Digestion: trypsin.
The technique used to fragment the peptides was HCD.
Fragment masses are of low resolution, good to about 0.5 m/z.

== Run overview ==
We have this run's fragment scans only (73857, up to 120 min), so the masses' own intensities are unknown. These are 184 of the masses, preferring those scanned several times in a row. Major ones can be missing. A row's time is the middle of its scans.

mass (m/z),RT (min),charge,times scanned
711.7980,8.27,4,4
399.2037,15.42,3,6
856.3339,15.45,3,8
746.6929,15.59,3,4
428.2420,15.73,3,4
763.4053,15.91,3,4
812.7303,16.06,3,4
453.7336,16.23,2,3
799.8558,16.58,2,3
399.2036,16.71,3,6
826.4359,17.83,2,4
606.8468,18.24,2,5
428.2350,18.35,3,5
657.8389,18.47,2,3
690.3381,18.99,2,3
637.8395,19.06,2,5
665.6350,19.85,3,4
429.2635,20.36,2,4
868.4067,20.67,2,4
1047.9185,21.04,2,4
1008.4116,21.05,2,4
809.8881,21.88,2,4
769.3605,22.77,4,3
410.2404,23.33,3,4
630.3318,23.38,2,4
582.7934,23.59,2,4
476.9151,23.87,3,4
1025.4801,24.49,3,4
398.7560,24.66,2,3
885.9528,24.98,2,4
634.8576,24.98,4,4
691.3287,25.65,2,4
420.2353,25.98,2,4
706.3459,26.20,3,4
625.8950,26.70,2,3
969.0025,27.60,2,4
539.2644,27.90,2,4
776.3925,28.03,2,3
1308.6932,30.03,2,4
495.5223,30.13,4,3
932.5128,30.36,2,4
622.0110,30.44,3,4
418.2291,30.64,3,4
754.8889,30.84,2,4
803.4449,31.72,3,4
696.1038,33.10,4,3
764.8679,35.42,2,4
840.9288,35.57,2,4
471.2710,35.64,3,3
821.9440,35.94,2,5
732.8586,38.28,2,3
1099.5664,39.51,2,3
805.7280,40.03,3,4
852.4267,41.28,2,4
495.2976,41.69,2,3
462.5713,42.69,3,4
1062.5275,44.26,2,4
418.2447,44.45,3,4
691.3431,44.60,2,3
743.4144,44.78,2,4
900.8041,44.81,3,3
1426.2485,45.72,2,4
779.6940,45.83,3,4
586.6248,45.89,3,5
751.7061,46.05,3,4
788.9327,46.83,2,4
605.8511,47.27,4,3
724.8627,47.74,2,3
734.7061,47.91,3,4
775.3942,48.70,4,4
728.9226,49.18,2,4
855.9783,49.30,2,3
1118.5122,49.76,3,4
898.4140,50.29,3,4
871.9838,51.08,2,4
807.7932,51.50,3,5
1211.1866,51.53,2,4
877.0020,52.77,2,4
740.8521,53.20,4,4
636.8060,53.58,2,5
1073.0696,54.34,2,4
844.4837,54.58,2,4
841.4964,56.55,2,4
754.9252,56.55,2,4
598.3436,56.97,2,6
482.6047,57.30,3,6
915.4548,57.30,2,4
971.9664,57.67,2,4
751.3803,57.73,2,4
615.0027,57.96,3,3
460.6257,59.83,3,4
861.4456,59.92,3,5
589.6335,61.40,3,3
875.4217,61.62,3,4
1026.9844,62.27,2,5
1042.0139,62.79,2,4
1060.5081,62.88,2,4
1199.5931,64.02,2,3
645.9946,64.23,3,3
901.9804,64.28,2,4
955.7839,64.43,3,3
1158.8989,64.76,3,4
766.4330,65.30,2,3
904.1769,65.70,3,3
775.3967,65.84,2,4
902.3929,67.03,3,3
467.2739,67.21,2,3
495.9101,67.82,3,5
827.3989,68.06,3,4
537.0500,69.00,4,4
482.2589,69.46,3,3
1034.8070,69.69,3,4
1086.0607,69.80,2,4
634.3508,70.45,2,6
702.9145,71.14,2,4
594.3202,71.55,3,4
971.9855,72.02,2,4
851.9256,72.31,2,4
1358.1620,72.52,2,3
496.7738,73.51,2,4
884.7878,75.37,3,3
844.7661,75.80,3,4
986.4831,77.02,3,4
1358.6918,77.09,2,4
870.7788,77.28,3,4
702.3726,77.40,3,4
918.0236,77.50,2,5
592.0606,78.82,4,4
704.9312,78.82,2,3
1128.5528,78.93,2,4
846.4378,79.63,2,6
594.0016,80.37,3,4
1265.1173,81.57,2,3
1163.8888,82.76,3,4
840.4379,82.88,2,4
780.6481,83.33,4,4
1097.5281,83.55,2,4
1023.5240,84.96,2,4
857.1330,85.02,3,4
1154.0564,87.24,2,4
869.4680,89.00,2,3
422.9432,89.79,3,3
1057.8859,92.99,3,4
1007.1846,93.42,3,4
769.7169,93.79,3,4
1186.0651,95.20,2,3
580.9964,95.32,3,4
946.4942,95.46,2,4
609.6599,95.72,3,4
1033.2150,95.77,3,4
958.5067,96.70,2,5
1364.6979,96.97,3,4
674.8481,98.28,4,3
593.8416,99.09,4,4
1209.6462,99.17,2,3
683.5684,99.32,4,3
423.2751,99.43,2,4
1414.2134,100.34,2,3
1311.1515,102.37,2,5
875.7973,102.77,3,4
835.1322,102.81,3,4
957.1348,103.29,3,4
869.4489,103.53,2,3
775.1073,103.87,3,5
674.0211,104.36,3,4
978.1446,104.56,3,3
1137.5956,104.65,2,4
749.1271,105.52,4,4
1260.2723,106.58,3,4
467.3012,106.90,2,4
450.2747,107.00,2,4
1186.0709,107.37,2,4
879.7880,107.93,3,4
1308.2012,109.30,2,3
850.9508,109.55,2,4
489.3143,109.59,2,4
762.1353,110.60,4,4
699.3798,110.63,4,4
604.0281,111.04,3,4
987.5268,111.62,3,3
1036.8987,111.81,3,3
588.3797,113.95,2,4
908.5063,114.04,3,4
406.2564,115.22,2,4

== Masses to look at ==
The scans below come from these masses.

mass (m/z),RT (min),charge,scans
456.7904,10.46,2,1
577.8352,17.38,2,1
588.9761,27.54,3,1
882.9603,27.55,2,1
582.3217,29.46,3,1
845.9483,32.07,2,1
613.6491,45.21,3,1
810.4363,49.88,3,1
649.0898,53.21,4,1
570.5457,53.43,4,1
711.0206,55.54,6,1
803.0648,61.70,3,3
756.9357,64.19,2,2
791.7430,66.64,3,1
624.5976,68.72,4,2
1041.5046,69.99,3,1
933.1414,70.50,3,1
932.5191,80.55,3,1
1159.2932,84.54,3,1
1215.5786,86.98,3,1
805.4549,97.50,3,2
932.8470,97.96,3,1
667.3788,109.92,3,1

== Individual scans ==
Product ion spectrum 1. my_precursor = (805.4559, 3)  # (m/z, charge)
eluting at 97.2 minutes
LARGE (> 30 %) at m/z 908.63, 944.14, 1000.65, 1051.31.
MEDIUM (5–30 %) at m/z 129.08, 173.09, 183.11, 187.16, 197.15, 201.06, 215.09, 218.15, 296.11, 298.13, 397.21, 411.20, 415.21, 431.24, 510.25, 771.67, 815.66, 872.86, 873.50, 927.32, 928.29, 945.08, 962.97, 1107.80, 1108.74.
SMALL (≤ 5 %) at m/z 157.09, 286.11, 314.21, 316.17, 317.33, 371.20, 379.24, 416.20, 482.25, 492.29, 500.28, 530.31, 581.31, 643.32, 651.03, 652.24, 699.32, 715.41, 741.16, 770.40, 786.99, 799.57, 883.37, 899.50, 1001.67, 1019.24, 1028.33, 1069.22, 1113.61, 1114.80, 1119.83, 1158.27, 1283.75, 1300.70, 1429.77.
Top hit: none found

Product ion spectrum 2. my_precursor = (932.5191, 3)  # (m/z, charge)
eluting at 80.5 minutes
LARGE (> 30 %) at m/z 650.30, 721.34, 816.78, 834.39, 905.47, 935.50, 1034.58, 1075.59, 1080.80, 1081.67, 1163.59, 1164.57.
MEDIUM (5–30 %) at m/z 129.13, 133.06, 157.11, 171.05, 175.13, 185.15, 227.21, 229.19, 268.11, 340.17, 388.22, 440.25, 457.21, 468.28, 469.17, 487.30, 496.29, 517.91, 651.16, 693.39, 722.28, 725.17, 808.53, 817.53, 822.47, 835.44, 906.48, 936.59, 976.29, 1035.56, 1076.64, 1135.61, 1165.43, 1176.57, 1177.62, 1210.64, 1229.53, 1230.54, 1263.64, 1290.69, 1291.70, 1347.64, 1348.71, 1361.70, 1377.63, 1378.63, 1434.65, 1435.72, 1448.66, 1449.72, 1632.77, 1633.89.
Top hit: GVLK(ac)PGVELVEPTSGNTGIALAYVAAAR 55% or (ac)-GVLKPGVELVEPTSGNTGIALAYVAAAR 5%
Labelled peaks, taking the likeliest candidate:
1163.59  b11
905.47  y9
1164.57  b11 isotope
1075.59  y11
1034.58  b10
650.30  y6
834.39  y8
721.34  y7
935.50  b9
816.78  y17++
906.48  y9 isotope
468.28  b9++
822.47  b8
1176.57  y12
1076.64  y11 isotope
1035.56  b10 isotope
440.25  b4
1632.77  y17
388.22  y4
1135.61  a11
936.59  b9 isotope
487.30  y5
1633.89  y17 isotope
175.13  y1
1347.64  y14
835.44  y8 isotope
722.28  y7 isotope
1290.69  y13
1361.70  b13
693.39  b7
651.16  y6 isotope
129.13  a2
1177.62  y12 isotope
1348.71  y14 isotope
1434.65  y15
1448.66  b14
157.11  b2
1449.72  b14 isotope
1291.70  y13 isotope
725.17  b14++
517.91  b10++
229.19  y2-NH3
1435.72  y15 isotope
1263.64  y25++

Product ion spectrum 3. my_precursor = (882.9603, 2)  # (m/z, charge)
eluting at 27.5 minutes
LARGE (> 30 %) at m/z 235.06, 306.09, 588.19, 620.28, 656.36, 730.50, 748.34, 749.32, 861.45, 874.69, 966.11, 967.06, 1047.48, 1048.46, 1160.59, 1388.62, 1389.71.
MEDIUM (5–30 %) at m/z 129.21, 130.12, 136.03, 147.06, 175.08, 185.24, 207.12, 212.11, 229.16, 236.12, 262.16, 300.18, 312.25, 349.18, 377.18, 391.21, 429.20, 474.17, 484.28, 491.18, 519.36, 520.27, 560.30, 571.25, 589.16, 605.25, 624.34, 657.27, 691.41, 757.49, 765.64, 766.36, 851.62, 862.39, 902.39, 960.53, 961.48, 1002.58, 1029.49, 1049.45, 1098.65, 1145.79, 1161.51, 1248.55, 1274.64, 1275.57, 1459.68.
Top hit: YAAANNLSVIGATKEDK 99%
Labelled peaks:
1047.48  y10
748.34  y7
235.06  b2
306.09  b3
861.45  y8
1048.46  y10 isotope
730.50  y14++
1388.62  y13
749.32  y7 isotope
1160.59  y11
588.19  b6-NH3
620.28  y5
1389.71  y13 isotope
1274.64  y12
960.53  y9
1161.51  y11 isotope
207.12  a2
862.39  y8 isotope
766.36  y15++
1275.57  y12 isotope
262.16  y2
519.36  y4
147.06  y1
377.18  b4
961.48  y9 isotope
605.25  b6
691.41  y6
474.17  b5-NH3
491.18  b5
1459.68  y14
391.21  y3
589.16  b6-NH3 isotope
349.18  a4
1029.49  y10-H2O

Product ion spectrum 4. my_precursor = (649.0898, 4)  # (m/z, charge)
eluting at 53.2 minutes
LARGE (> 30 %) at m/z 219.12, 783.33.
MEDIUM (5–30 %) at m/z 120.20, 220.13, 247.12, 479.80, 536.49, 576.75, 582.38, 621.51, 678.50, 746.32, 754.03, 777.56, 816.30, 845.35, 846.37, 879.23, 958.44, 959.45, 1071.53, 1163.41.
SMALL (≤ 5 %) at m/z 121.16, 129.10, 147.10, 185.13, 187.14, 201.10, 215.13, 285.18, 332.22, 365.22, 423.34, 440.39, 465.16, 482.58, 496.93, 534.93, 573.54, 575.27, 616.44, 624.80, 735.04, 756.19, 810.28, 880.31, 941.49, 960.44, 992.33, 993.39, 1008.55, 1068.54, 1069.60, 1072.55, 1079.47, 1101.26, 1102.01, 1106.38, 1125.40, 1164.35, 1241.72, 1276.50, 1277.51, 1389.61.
Top hit: FVSNERGGYDINGLILVEREGQK 99%
Labelled peaks:
783.33  y21+++ or y14-H2O++
219.12  a2
816.30  y22+++ or b22+++
958.44  y8
777.56  y21-NH3+++ or y21-H2O+++
845.35  y7
247.12  b2
1071.53  y9
678.50  y12++
959.45  y8 isotope
746.32  y6
621.51  y11++
479.80  y8++
846.37  y7 isotope
1072.55  y9 isotope
735.04  y13++
147.10  y1
992.33  b9-H2O
1125.40  b10
332.22  y3
1241.72  y11

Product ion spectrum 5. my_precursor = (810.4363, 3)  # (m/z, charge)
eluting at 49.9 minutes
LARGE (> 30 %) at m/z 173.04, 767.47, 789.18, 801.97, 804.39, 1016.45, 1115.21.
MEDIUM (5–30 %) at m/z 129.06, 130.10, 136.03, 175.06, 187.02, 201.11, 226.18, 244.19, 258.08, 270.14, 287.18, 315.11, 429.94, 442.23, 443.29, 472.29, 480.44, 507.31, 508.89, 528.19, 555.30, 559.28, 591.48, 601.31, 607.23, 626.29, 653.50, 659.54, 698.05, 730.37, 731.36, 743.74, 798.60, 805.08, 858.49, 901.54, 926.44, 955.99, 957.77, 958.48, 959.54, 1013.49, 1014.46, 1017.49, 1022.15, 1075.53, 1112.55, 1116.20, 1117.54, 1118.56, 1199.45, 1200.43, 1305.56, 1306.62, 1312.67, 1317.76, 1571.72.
Top hit: SLGEQLNRDVSLTGTKEELALR 99%
Labelled peaks:
1115.21  y20++
804.39  precursor-H2O+++
173.04  a2
1016.45  y9
1013.49  b9
730.37  y6
1117.54  y10
201.11  b2
559.28  y10++
1118.56  y10 isotope
1022.15  y18++
1017.49  y9 isotope
958.48  y17++
591.48  b11-H2O++
175.06  y1
508.89  y9++
858.49  y7
731.36  y6 isotope
743.74  y20+++
601.31  y5
901.54  y16++
480.44  y8++
659.54  y12++
959.54  y8
1199.45  b11
1200.43  b11 isotope
1014.46  b9 isotope
1112.55  b10
507.31  b9++
429.94  y7++
1312.67  b12
653.50  b18+++
472.29  y4
1317.76  y12
258.08  b3
1571.72  b15
270.14  y2-H2O

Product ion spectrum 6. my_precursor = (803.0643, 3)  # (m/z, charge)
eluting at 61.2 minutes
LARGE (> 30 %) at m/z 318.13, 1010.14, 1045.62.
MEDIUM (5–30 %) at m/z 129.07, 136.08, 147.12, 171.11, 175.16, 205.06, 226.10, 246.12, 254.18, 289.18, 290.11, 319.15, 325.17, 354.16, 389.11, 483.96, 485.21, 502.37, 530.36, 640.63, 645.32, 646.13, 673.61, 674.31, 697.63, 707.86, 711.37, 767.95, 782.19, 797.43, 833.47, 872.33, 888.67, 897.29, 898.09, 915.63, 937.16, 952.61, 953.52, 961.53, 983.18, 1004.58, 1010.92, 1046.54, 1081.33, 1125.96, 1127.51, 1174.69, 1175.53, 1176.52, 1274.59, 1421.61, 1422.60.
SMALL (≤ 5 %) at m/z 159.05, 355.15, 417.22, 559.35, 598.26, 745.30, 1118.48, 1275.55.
Top hit: M(ox)GIAPQQMLFVGDSRN(deam)DIQAAK 95%
Labelled peaks:
1010.14  y18++
318.13  b3
1045.62  y19++
290.11  a3
205.06  b2
673.61  y18+++
797.43  precursor-H2O+++
389.11  b4
1175.53  y11
897.29  y16++
961.53  y17++
767.95  y14++
645.32  y6
129.07  y1-H2O
833.47  y15++
289.18  y3
502.37  y9++
530.36  y5
711.37  y13++
1176.52  y11 isotope
1421.61  y13
1422.60  y13 isotope
147.12  y1
1274.59  y12
952.61  y17-H2O++
1118.48  y10
1275.55  y12 isotope
417.22  y4

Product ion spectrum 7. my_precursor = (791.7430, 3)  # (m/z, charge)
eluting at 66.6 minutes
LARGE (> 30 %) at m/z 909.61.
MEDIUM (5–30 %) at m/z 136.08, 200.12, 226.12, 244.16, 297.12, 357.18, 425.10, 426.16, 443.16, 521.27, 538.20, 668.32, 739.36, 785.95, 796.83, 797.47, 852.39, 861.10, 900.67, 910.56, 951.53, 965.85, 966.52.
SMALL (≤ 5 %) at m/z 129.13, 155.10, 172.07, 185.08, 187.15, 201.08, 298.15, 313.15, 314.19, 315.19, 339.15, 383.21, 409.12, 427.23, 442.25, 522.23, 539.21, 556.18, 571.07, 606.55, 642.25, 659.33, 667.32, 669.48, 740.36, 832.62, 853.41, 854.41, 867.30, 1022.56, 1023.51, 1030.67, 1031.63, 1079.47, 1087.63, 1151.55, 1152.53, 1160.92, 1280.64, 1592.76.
Top hit: QANELPGAPSQEEAVIAFGK(ac)FK 65%
Labelled peaks:
909.61  y17++
426.16  b4-NH3
739.36  y6
852.39  y7
796.83  y14++
538.20  b5-H2O or b11-H2O++
297.12  b3-NH3
668.32  y5
443.16  b4
861.10  y16++
425.10  b4-H2O
951.53  y8
521.27  y4
200.12  b2
832.62  y15++
740.36  y6 isotope
556.18  b5
1022.56  y9
1151.55  y10
129.13  y1-H2O
427.23  b4-NH3 isotope
172.07  a2
669.48  y5 isotope
1087.63  y20++
314.19  b3
1030.67  y19++
667.32  b13-H2O++
1023.51  y9 isotope
1152.53  y10 isotope
1592.76  y14
1280.64  y11

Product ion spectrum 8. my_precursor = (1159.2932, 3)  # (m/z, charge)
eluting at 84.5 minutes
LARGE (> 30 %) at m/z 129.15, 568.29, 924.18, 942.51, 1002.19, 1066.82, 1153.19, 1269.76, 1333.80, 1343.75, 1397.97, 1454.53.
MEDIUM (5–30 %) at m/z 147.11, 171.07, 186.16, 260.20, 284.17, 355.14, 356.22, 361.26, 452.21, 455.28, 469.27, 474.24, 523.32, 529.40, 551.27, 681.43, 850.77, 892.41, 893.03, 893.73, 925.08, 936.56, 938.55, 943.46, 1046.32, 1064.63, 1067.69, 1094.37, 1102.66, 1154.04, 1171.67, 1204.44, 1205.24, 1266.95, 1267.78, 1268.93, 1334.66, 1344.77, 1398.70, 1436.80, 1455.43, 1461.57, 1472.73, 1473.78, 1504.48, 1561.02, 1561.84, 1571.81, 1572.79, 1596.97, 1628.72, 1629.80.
Top hit: VAIANVLKEEGFIEDFKVEGDTKPELELTLK selected as M+1 90%
Labelled peaks:
1454.53  y25++
1066.82  b19++
942.51  y8
1397.97  y24++
924.18  y16++
1333.80  y23++
568.29  b6
129.15  y1-H2O
1343.75  y12
1002.19  b18++
469.27  b5
1171.67  y10
1102.66  y19++
1472.73  y13
1473.78  y13 isotope
284.17  b3
1571.81  y14
361.26  y3
1561.02  y27++
551.27  b6-NH3
171.07  b2
943.46  y8 isotope
1204.44  y21++
1064.63  y28+++
938.55  b9
1344.77  y12 isotope
1628.72  b15
1572.79  y14 isotope
474.24  y4
452.21  b5-NH3
260.20  y2
355.14  b4
681.43  b7
850.77  y15++
1629.80  b15 isotope
1046.32  y18++
1436.80  b26++
147.11  y1

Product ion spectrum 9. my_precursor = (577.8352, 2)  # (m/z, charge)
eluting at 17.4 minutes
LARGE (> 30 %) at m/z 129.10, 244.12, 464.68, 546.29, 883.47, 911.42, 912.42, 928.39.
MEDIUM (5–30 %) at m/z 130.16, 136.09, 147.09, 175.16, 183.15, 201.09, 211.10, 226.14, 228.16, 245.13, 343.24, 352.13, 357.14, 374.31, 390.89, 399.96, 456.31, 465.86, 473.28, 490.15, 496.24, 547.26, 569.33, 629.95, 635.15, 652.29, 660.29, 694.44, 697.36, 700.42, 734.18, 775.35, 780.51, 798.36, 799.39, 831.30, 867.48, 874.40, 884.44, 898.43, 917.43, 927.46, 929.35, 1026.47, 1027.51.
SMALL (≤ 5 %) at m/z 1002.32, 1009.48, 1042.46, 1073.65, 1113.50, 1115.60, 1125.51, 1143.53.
Top hit: KDLRELQPR 98%
Labelled peaks:
244.12  b2
911.42  y7
883.47  b7
912.42  y7 isotope
798.36  y6
226.14  b2-H2O
884.44  b7 isotope
799.39  y6 isotope
175.16  y1
390.89  y6-H2O++
399.96  y6++ or y3
357.14  b3
456.31  y7++
1026.47  y8
1009.48  y8-NH3

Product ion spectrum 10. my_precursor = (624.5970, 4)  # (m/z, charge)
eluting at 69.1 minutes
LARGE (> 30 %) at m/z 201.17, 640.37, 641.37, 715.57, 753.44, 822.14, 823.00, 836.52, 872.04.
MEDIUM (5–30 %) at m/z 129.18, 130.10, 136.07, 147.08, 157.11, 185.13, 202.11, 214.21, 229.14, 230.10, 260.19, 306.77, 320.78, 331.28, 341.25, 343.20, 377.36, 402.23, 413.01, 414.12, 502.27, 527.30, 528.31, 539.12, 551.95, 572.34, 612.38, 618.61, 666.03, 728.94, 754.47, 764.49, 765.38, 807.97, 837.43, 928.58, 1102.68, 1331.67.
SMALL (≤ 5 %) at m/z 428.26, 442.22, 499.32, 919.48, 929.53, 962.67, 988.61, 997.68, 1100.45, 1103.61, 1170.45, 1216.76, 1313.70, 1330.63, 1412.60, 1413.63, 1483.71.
Top hit: RALWLLAGSASRLPEAGEDLELK 99%
Labelled peaks:
836.52  y16++
640.37  b5
872.04  y17++
753.44  b6
641.37  b5 isotope
807.97  y15++
527.30  b4
728.94  y13++
764.49  y14++
928.58  y18++
129.18  a1 or y1-H2O
147.08  y1
754.47  b6 isotope
260.19  y2
612.38  a5
377.36  b6++
502.27  y4
528.31  b4 isotope
402.23  y7++
320.78  b5++
341.25  b3
1100.45  y10
499.32  a4
919.48  y18-H2O++
988.61  b19-H2O++
997.68  b19++

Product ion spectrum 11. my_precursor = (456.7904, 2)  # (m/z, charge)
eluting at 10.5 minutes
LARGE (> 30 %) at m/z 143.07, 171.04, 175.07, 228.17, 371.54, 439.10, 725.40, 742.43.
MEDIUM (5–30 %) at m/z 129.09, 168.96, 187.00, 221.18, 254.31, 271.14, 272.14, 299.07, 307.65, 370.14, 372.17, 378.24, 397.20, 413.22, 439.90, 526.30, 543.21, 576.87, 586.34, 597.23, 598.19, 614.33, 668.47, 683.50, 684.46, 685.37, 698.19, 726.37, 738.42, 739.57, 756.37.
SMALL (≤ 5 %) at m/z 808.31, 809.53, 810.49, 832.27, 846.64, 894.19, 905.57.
Top hit: GIGAAIVRR 99%
Labelled peaks:
143.07  a2
175.07  y1
725.40  y7-NH3
742.43  y7
228.17  b3
371.54  y7++
171.04  b2
738.42  b8
614.33  y5
726.37  y7-NH3 isotope
413.22  y3-NH3
271.14  a4
370.14  b5
526.30  y4-NH3
307.65  y5++
739.57  b8 isotope
299.07  b4
543.21  y4
668.47  y6-NH3
685.37  y6

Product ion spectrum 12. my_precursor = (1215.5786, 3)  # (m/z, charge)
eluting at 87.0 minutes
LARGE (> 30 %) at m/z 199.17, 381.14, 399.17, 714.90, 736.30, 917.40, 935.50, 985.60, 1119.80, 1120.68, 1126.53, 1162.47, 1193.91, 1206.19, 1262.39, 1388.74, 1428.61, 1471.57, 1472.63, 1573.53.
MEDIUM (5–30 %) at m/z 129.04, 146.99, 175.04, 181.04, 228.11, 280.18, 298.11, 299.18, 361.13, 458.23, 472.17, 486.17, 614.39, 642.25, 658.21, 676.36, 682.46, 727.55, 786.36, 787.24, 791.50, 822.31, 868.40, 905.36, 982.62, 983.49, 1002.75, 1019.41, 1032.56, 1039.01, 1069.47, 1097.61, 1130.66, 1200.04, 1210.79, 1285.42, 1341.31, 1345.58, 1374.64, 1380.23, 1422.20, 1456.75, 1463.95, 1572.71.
Top hit: TTTTASMQINLNSSDPLPTVTPFSASNADSYNK(carb)K 35%
Labelled peaks:
935.50  b9 or y17++
1471.57  y13
1472.63  y13 isotope
736.30  y13++
399.17  y6++
917.40  b9-H2O
1162.47  b11
682.46  y5
1572.71  y14
1380.23  b27-H2O++
129.04  y1-H2O
982.62  y8
1069.47  y9
614.39  y11++
822.31  b8
676.36  b7-H2O
868.40  y7
1374.64  y12
175.04  a2
1345.58  b13-H2O
298.11  y4++
983.49  y8 isotope
146.99  y1
458.23  b5-H2O

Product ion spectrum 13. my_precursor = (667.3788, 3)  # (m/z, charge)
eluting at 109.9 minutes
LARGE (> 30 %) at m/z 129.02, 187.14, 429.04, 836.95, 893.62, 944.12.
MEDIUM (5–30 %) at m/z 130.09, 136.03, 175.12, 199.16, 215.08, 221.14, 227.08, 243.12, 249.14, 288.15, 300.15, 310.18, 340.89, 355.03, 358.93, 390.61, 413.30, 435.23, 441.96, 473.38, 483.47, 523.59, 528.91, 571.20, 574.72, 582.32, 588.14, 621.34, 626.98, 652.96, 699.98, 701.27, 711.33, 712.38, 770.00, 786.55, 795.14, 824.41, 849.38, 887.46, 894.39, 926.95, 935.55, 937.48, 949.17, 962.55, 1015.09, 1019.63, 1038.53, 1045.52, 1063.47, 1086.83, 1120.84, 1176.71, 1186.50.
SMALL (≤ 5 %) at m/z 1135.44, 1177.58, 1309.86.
Top hit: unknown

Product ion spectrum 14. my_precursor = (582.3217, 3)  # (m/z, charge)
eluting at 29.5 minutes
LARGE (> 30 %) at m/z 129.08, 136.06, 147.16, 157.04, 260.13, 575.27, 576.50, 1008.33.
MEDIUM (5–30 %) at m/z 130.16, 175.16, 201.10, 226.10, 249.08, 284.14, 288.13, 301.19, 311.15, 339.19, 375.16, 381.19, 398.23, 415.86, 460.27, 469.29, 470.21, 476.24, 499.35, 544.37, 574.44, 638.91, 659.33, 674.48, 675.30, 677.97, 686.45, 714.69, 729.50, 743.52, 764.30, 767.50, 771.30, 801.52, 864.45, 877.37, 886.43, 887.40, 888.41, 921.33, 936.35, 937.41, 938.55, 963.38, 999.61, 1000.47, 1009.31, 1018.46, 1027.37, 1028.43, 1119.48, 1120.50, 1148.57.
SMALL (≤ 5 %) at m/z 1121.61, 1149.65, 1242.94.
Top hit: NPWAKPLHQVQADLK 99%
Labelled peaks:
129.08  y1-H2O
260.13  y2
575.27  y10++
147.16  y1
674.48  y12++
574.44  y5
767.50  y13++
743.52  b13++
1148.57  y10
469.29  b4
801.52  y7
398.23  b3
375.16  y3
638.91  y11++
381.19  b3-NH3
938.55  y8
1149.65  y10 isotope

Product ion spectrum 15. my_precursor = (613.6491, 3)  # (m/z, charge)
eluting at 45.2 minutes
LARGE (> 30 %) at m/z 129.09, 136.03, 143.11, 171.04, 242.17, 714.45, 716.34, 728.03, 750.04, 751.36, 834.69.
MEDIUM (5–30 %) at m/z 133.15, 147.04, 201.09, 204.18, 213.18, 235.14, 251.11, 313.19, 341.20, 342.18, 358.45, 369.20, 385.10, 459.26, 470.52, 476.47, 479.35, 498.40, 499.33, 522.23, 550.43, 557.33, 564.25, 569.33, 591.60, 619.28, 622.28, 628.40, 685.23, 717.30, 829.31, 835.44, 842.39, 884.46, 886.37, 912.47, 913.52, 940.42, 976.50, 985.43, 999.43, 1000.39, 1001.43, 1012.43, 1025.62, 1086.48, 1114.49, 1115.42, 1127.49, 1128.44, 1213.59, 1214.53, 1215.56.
Top hit: AGLVAPDETTFN(deam)YVKGR 98%
Labelled peaks:
129.09  b2
714.45  y12++
242.17  b3
750.04  y13++
136.03  immonium Y
341.20  b4
622.28  y5
884.46  y7 or y16++
985.43  y8
459.26  y4
1086.48  y9

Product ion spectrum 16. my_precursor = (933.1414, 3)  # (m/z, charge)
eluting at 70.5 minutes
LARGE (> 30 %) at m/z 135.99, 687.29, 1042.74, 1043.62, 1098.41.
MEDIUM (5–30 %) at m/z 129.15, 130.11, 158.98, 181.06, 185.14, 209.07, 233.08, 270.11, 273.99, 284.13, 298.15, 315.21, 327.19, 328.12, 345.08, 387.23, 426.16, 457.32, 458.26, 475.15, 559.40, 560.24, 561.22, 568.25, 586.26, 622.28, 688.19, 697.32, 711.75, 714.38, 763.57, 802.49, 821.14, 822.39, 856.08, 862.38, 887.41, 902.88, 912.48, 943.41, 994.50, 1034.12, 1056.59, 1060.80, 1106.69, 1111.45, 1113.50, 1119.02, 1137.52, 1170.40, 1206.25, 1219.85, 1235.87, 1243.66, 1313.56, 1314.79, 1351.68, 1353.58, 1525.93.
Top hit: SAIDAQQPYIANPDAWLKQPENISK 99%
Labelled peaks:
1042.74  y18++
135.99  immonium Y
687.29  y6
129.15  y1-H2O
1525.93  y13
856.08  y15++
862.38  b16-H2O++
1056.59  y9
387.23  b4
943.41  y8
1106.69  y19++
586.26  b6
763.57  y13++
994.50  y17++
458.26  b5
912.48  y16++
1313.56  y11
714.38  b7
688.19  y6 isotope
568.25  b6-H2O
697.32  b7-NH3
1206.25  y21++

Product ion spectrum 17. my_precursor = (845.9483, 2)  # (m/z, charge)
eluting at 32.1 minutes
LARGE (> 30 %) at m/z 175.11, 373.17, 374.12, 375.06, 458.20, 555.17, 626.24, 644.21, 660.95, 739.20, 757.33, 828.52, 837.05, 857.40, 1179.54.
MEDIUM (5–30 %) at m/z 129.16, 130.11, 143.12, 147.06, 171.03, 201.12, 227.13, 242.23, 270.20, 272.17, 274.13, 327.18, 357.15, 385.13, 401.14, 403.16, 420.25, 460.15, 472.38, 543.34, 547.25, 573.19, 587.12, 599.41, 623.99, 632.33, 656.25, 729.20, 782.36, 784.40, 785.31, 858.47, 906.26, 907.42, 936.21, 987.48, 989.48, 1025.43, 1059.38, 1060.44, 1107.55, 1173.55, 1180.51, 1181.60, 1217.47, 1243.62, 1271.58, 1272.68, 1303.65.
Top hit: AVAEGRAEQFLVGTSR 99%
Labelled peaks:
660.95  y12++
837.05  precursor-H2O++
175.11  y1
403.16  y4-NH3
1271.58  b12
171.03  b2
784.40  b8
632.33  y6
1107.55  y10
1059.38  b10
1272.68  b12 isotope
143.12  a2
420.25  y4
1303.65  y12-NH3
785.31  b8 isotope
907.42  y8
242.23  b3
1060.44  b10 isotope
1243.62  a12

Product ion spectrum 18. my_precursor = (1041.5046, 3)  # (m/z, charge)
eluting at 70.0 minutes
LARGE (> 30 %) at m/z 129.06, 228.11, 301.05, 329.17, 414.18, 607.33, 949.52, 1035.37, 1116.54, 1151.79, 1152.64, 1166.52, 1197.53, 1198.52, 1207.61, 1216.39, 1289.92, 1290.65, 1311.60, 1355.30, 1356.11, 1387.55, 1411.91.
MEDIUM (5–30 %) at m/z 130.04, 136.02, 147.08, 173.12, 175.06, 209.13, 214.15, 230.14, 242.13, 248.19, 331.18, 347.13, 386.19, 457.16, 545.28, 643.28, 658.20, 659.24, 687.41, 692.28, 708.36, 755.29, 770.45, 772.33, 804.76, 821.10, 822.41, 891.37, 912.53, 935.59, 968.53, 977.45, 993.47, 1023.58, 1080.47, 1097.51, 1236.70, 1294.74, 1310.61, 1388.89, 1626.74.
Top hit: KSKDVVDYSEENFAIVFAAMGVN(deam)METAR 65% or KSKDVVDYSEENFAIVFAAMGVNMETAR selected as M+1 5%
Labelled peaks, taking the likeliest candidate:
607.33  y5
1388.89  b25++
1080.47  y10
935.59  b8
136.02  immonium Y

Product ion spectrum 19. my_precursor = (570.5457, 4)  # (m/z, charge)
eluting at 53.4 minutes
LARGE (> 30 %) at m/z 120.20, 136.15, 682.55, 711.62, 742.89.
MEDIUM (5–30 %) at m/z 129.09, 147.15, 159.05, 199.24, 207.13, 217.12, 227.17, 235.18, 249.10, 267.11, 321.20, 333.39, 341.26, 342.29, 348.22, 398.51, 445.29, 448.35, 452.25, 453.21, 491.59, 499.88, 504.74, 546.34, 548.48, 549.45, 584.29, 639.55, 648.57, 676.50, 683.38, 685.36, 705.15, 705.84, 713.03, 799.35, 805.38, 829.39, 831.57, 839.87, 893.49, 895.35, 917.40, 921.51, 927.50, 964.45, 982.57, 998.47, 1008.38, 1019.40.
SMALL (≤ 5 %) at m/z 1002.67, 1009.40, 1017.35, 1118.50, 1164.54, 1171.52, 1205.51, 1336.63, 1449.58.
Top hit: FSEERLQEYVAMLHTAARK 99%
Labelled peaks:
711.62  y18+++
682.55  y17+++
120.20  immonium F
136.15  immonium Y
207.13  a2
639.55  y16+++
546.34  y5
799.35  b13++
235.18  b2
499.88  y9++
342.29  y6++
129.09  y1-H2O
147.15  y1
445.29  y4
217.12  b2-H2O
998.47  y9
927.50  y8
1019.40  b8
1164.54  b9-H2O

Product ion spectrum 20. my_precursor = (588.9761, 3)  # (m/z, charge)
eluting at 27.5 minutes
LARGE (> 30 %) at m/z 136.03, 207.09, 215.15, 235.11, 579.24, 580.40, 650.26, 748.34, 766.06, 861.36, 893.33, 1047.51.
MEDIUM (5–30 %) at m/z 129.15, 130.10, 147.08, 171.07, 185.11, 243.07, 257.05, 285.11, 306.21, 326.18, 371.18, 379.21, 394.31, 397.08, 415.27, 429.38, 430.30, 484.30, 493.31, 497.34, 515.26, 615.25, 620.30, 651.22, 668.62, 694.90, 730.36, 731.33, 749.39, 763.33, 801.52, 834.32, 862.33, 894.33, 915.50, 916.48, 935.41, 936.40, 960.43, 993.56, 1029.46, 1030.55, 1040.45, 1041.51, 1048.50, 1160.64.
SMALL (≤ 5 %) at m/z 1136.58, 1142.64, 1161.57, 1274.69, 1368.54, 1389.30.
The same neutral mass as scan 3, in a different charge state and at about the same time. The peaks in common include scan 3's y5, y7, y8, y9, y10, y11, y12 and y15++.
Top hit: YAAANNLSVIGATKEDK 99%
Labelled peaks:
136.03  immonium Y
207.09  a2
748.34  y7
235.11  b2
766.06  y15++
1047.51  y10
861.36  y8
730.36  y14++ or y7-H2O
129.15  y1-H2O
147.08  y1
749.39  y7 isotope
862.33  y8 isotope
960.43  y9
306.21  b3
1048.50  y10 isotope
515.26  y10-H2O++
801.52  y16++
694.90  y13++
620.30  y5
394.31  b8-H2O++
1160.64  y11
1030.55  y10-NH3
1029.46  y10-H2O
1161.57  y11 isotope
1274.69  y12
1142.64  y11-H2O

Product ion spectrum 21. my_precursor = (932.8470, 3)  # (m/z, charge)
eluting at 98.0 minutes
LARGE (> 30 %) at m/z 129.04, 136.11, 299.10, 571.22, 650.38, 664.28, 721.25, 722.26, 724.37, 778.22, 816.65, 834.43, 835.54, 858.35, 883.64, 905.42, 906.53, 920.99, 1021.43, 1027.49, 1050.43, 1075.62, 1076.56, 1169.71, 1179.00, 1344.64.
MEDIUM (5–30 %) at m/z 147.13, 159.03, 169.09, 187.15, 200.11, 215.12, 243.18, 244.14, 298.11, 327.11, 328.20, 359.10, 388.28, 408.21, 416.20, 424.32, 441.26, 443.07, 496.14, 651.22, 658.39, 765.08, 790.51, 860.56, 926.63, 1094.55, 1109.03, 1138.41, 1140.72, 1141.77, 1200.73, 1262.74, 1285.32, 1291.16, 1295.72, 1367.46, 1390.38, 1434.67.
Top hit: GVLK(carb)PGVELVEPTSGNTGIALAYVAAAR 55% or (carb)-GVLKPGVELVEPTSGNTGIALAYVAAAR 30%
Labelled peaks, taking the likeliest candidate:
136.11  immonium Y
834.43  y8
721.25  y7
905.42  y9
129.04  a2
1075.62  y11
906.53  y9 isotope
1344.64  b13-H2O
835.54  y8 isotope
650.38  y6
299.10  y3-H2O
722.26  y7 isotope
1179.00  y24++
244.14  y5++
441.26  b4
388.28  y4
159.03  y3++
298.11  b6++
424.32  b4-NH3
1434.67  y15

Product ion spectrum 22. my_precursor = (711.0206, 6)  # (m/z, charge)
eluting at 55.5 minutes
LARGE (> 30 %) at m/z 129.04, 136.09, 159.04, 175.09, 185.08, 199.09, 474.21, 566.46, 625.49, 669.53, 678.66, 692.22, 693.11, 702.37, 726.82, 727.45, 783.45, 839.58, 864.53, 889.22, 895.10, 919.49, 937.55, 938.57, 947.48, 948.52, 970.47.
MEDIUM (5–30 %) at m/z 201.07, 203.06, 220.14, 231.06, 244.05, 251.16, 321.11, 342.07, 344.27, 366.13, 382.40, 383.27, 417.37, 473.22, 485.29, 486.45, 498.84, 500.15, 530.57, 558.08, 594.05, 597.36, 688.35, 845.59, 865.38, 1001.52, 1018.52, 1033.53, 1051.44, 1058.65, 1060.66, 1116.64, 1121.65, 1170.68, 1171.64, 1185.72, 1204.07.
Top hit: AGSPVHREILYNDIYNWDNEPSTNTLEVHIHNLRDK selected as M+1 85%
Labelled peaks:
726.82  b13++
136.09  immonium Y
783.45  b14++
159.04  immonium W
129.04  b2
947.48  b9
889.22  y15++
474.21  b9++
669.53  b12++
566.46  y9++
688.35  b7-NH3
845.59  y14++
244.05  y2-H2O
1060.66  b10
1116.64  y19++

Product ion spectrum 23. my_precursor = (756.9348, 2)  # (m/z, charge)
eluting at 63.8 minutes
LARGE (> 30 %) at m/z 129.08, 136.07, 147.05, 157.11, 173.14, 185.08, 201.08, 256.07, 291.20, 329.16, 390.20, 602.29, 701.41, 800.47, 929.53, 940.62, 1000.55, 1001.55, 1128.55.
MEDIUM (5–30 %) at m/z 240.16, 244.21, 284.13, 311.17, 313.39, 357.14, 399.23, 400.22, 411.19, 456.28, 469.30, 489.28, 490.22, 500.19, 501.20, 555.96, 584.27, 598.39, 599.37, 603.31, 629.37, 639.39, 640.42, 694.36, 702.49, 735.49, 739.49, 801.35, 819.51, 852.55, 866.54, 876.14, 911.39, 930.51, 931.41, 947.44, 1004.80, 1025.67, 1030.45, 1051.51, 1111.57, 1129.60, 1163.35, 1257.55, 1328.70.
Top hit: ALAEQAEVVLVVGSK 99%
Labelled peaks:
1000.55  y10
185.08  b2
129.08  y1-H2O
157.11  a2
929.53  y9
602.29  y6
1128.55  y11
147.05  y1
256.07  b3
390.20  y4
701.41  y7
1001.55  y10 isotope
800.47  y8
291.20  y3
489.28  y5
555.96  y11-H2O++
930.51  y9 isotope
1111.57  y11-NH3
911.39  b9
357.14  a4
1129.60  y11 isotope
702.49  y7 isotope
629.37  y12++
1257.55  y12
584.27  b6
603.31  y6 isotope
1328.70  y13

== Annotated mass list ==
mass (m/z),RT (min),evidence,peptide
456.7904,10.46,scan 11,GIGAAIVRR
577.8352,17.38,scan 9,KDLRELQPR
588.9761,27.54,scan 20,YAAANNLSVIGATKEDK
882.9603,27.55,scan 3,YAAANNLSVIGATKEDK
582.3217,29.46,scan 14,NPWAKPLHQVQADLK
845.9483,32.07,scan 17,AVAEGRAEQFLVGTSR
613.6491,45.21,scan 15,AGLVAPDETTFN(deam)YVKGR
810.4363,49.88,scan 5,SLGEQLNRDVSLTGTKEELALR
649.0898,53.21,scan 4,FVSNERGGYDINGLILVEREGQK
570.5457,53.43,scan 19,FSEERLQEYVAMLHTAARK
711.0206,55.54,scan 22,AGSPVHREILYNDIYNWDNEPSTNTLEVHIHNLRDK selected as M+1
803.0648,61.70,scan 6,M(ox)GIAPQQMLFVGDSRN(deam)DIQAAK
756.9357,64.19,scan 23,ALAEQAEVVLVVGSK
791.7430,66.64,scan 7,QANELPGAPSQEEAVIAFGK(ac)FK (uncertain)
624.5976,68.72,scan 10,RALWLLAGSASRLPEAGEDLELK
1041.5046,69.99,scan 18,KSKDVVDYSEENFAIVFAAMGVN(deam)METAR (uncertain)
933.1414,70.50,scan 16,SAIDAQQPYIANPDAWLKQPENISK
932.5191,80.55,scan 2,GVLK(ac)PGVELVEPTSGNTGIALAYVAAAR (uncertain)
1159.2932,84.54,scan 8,VAIANVLKEEGFIEDFKVEGDTKPELELTLK selected as M+1
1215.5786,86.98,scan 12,TTTTASMQINLNSSDPLPTVTPFSASNADSYNK(carb)K (only a guess)
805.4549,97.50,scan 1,unassigned
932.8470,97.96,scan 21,GVLK(carb)PGVELVEPTSGNTGIALAYVAAAR (site uncertain)
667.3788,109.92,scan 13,unassigned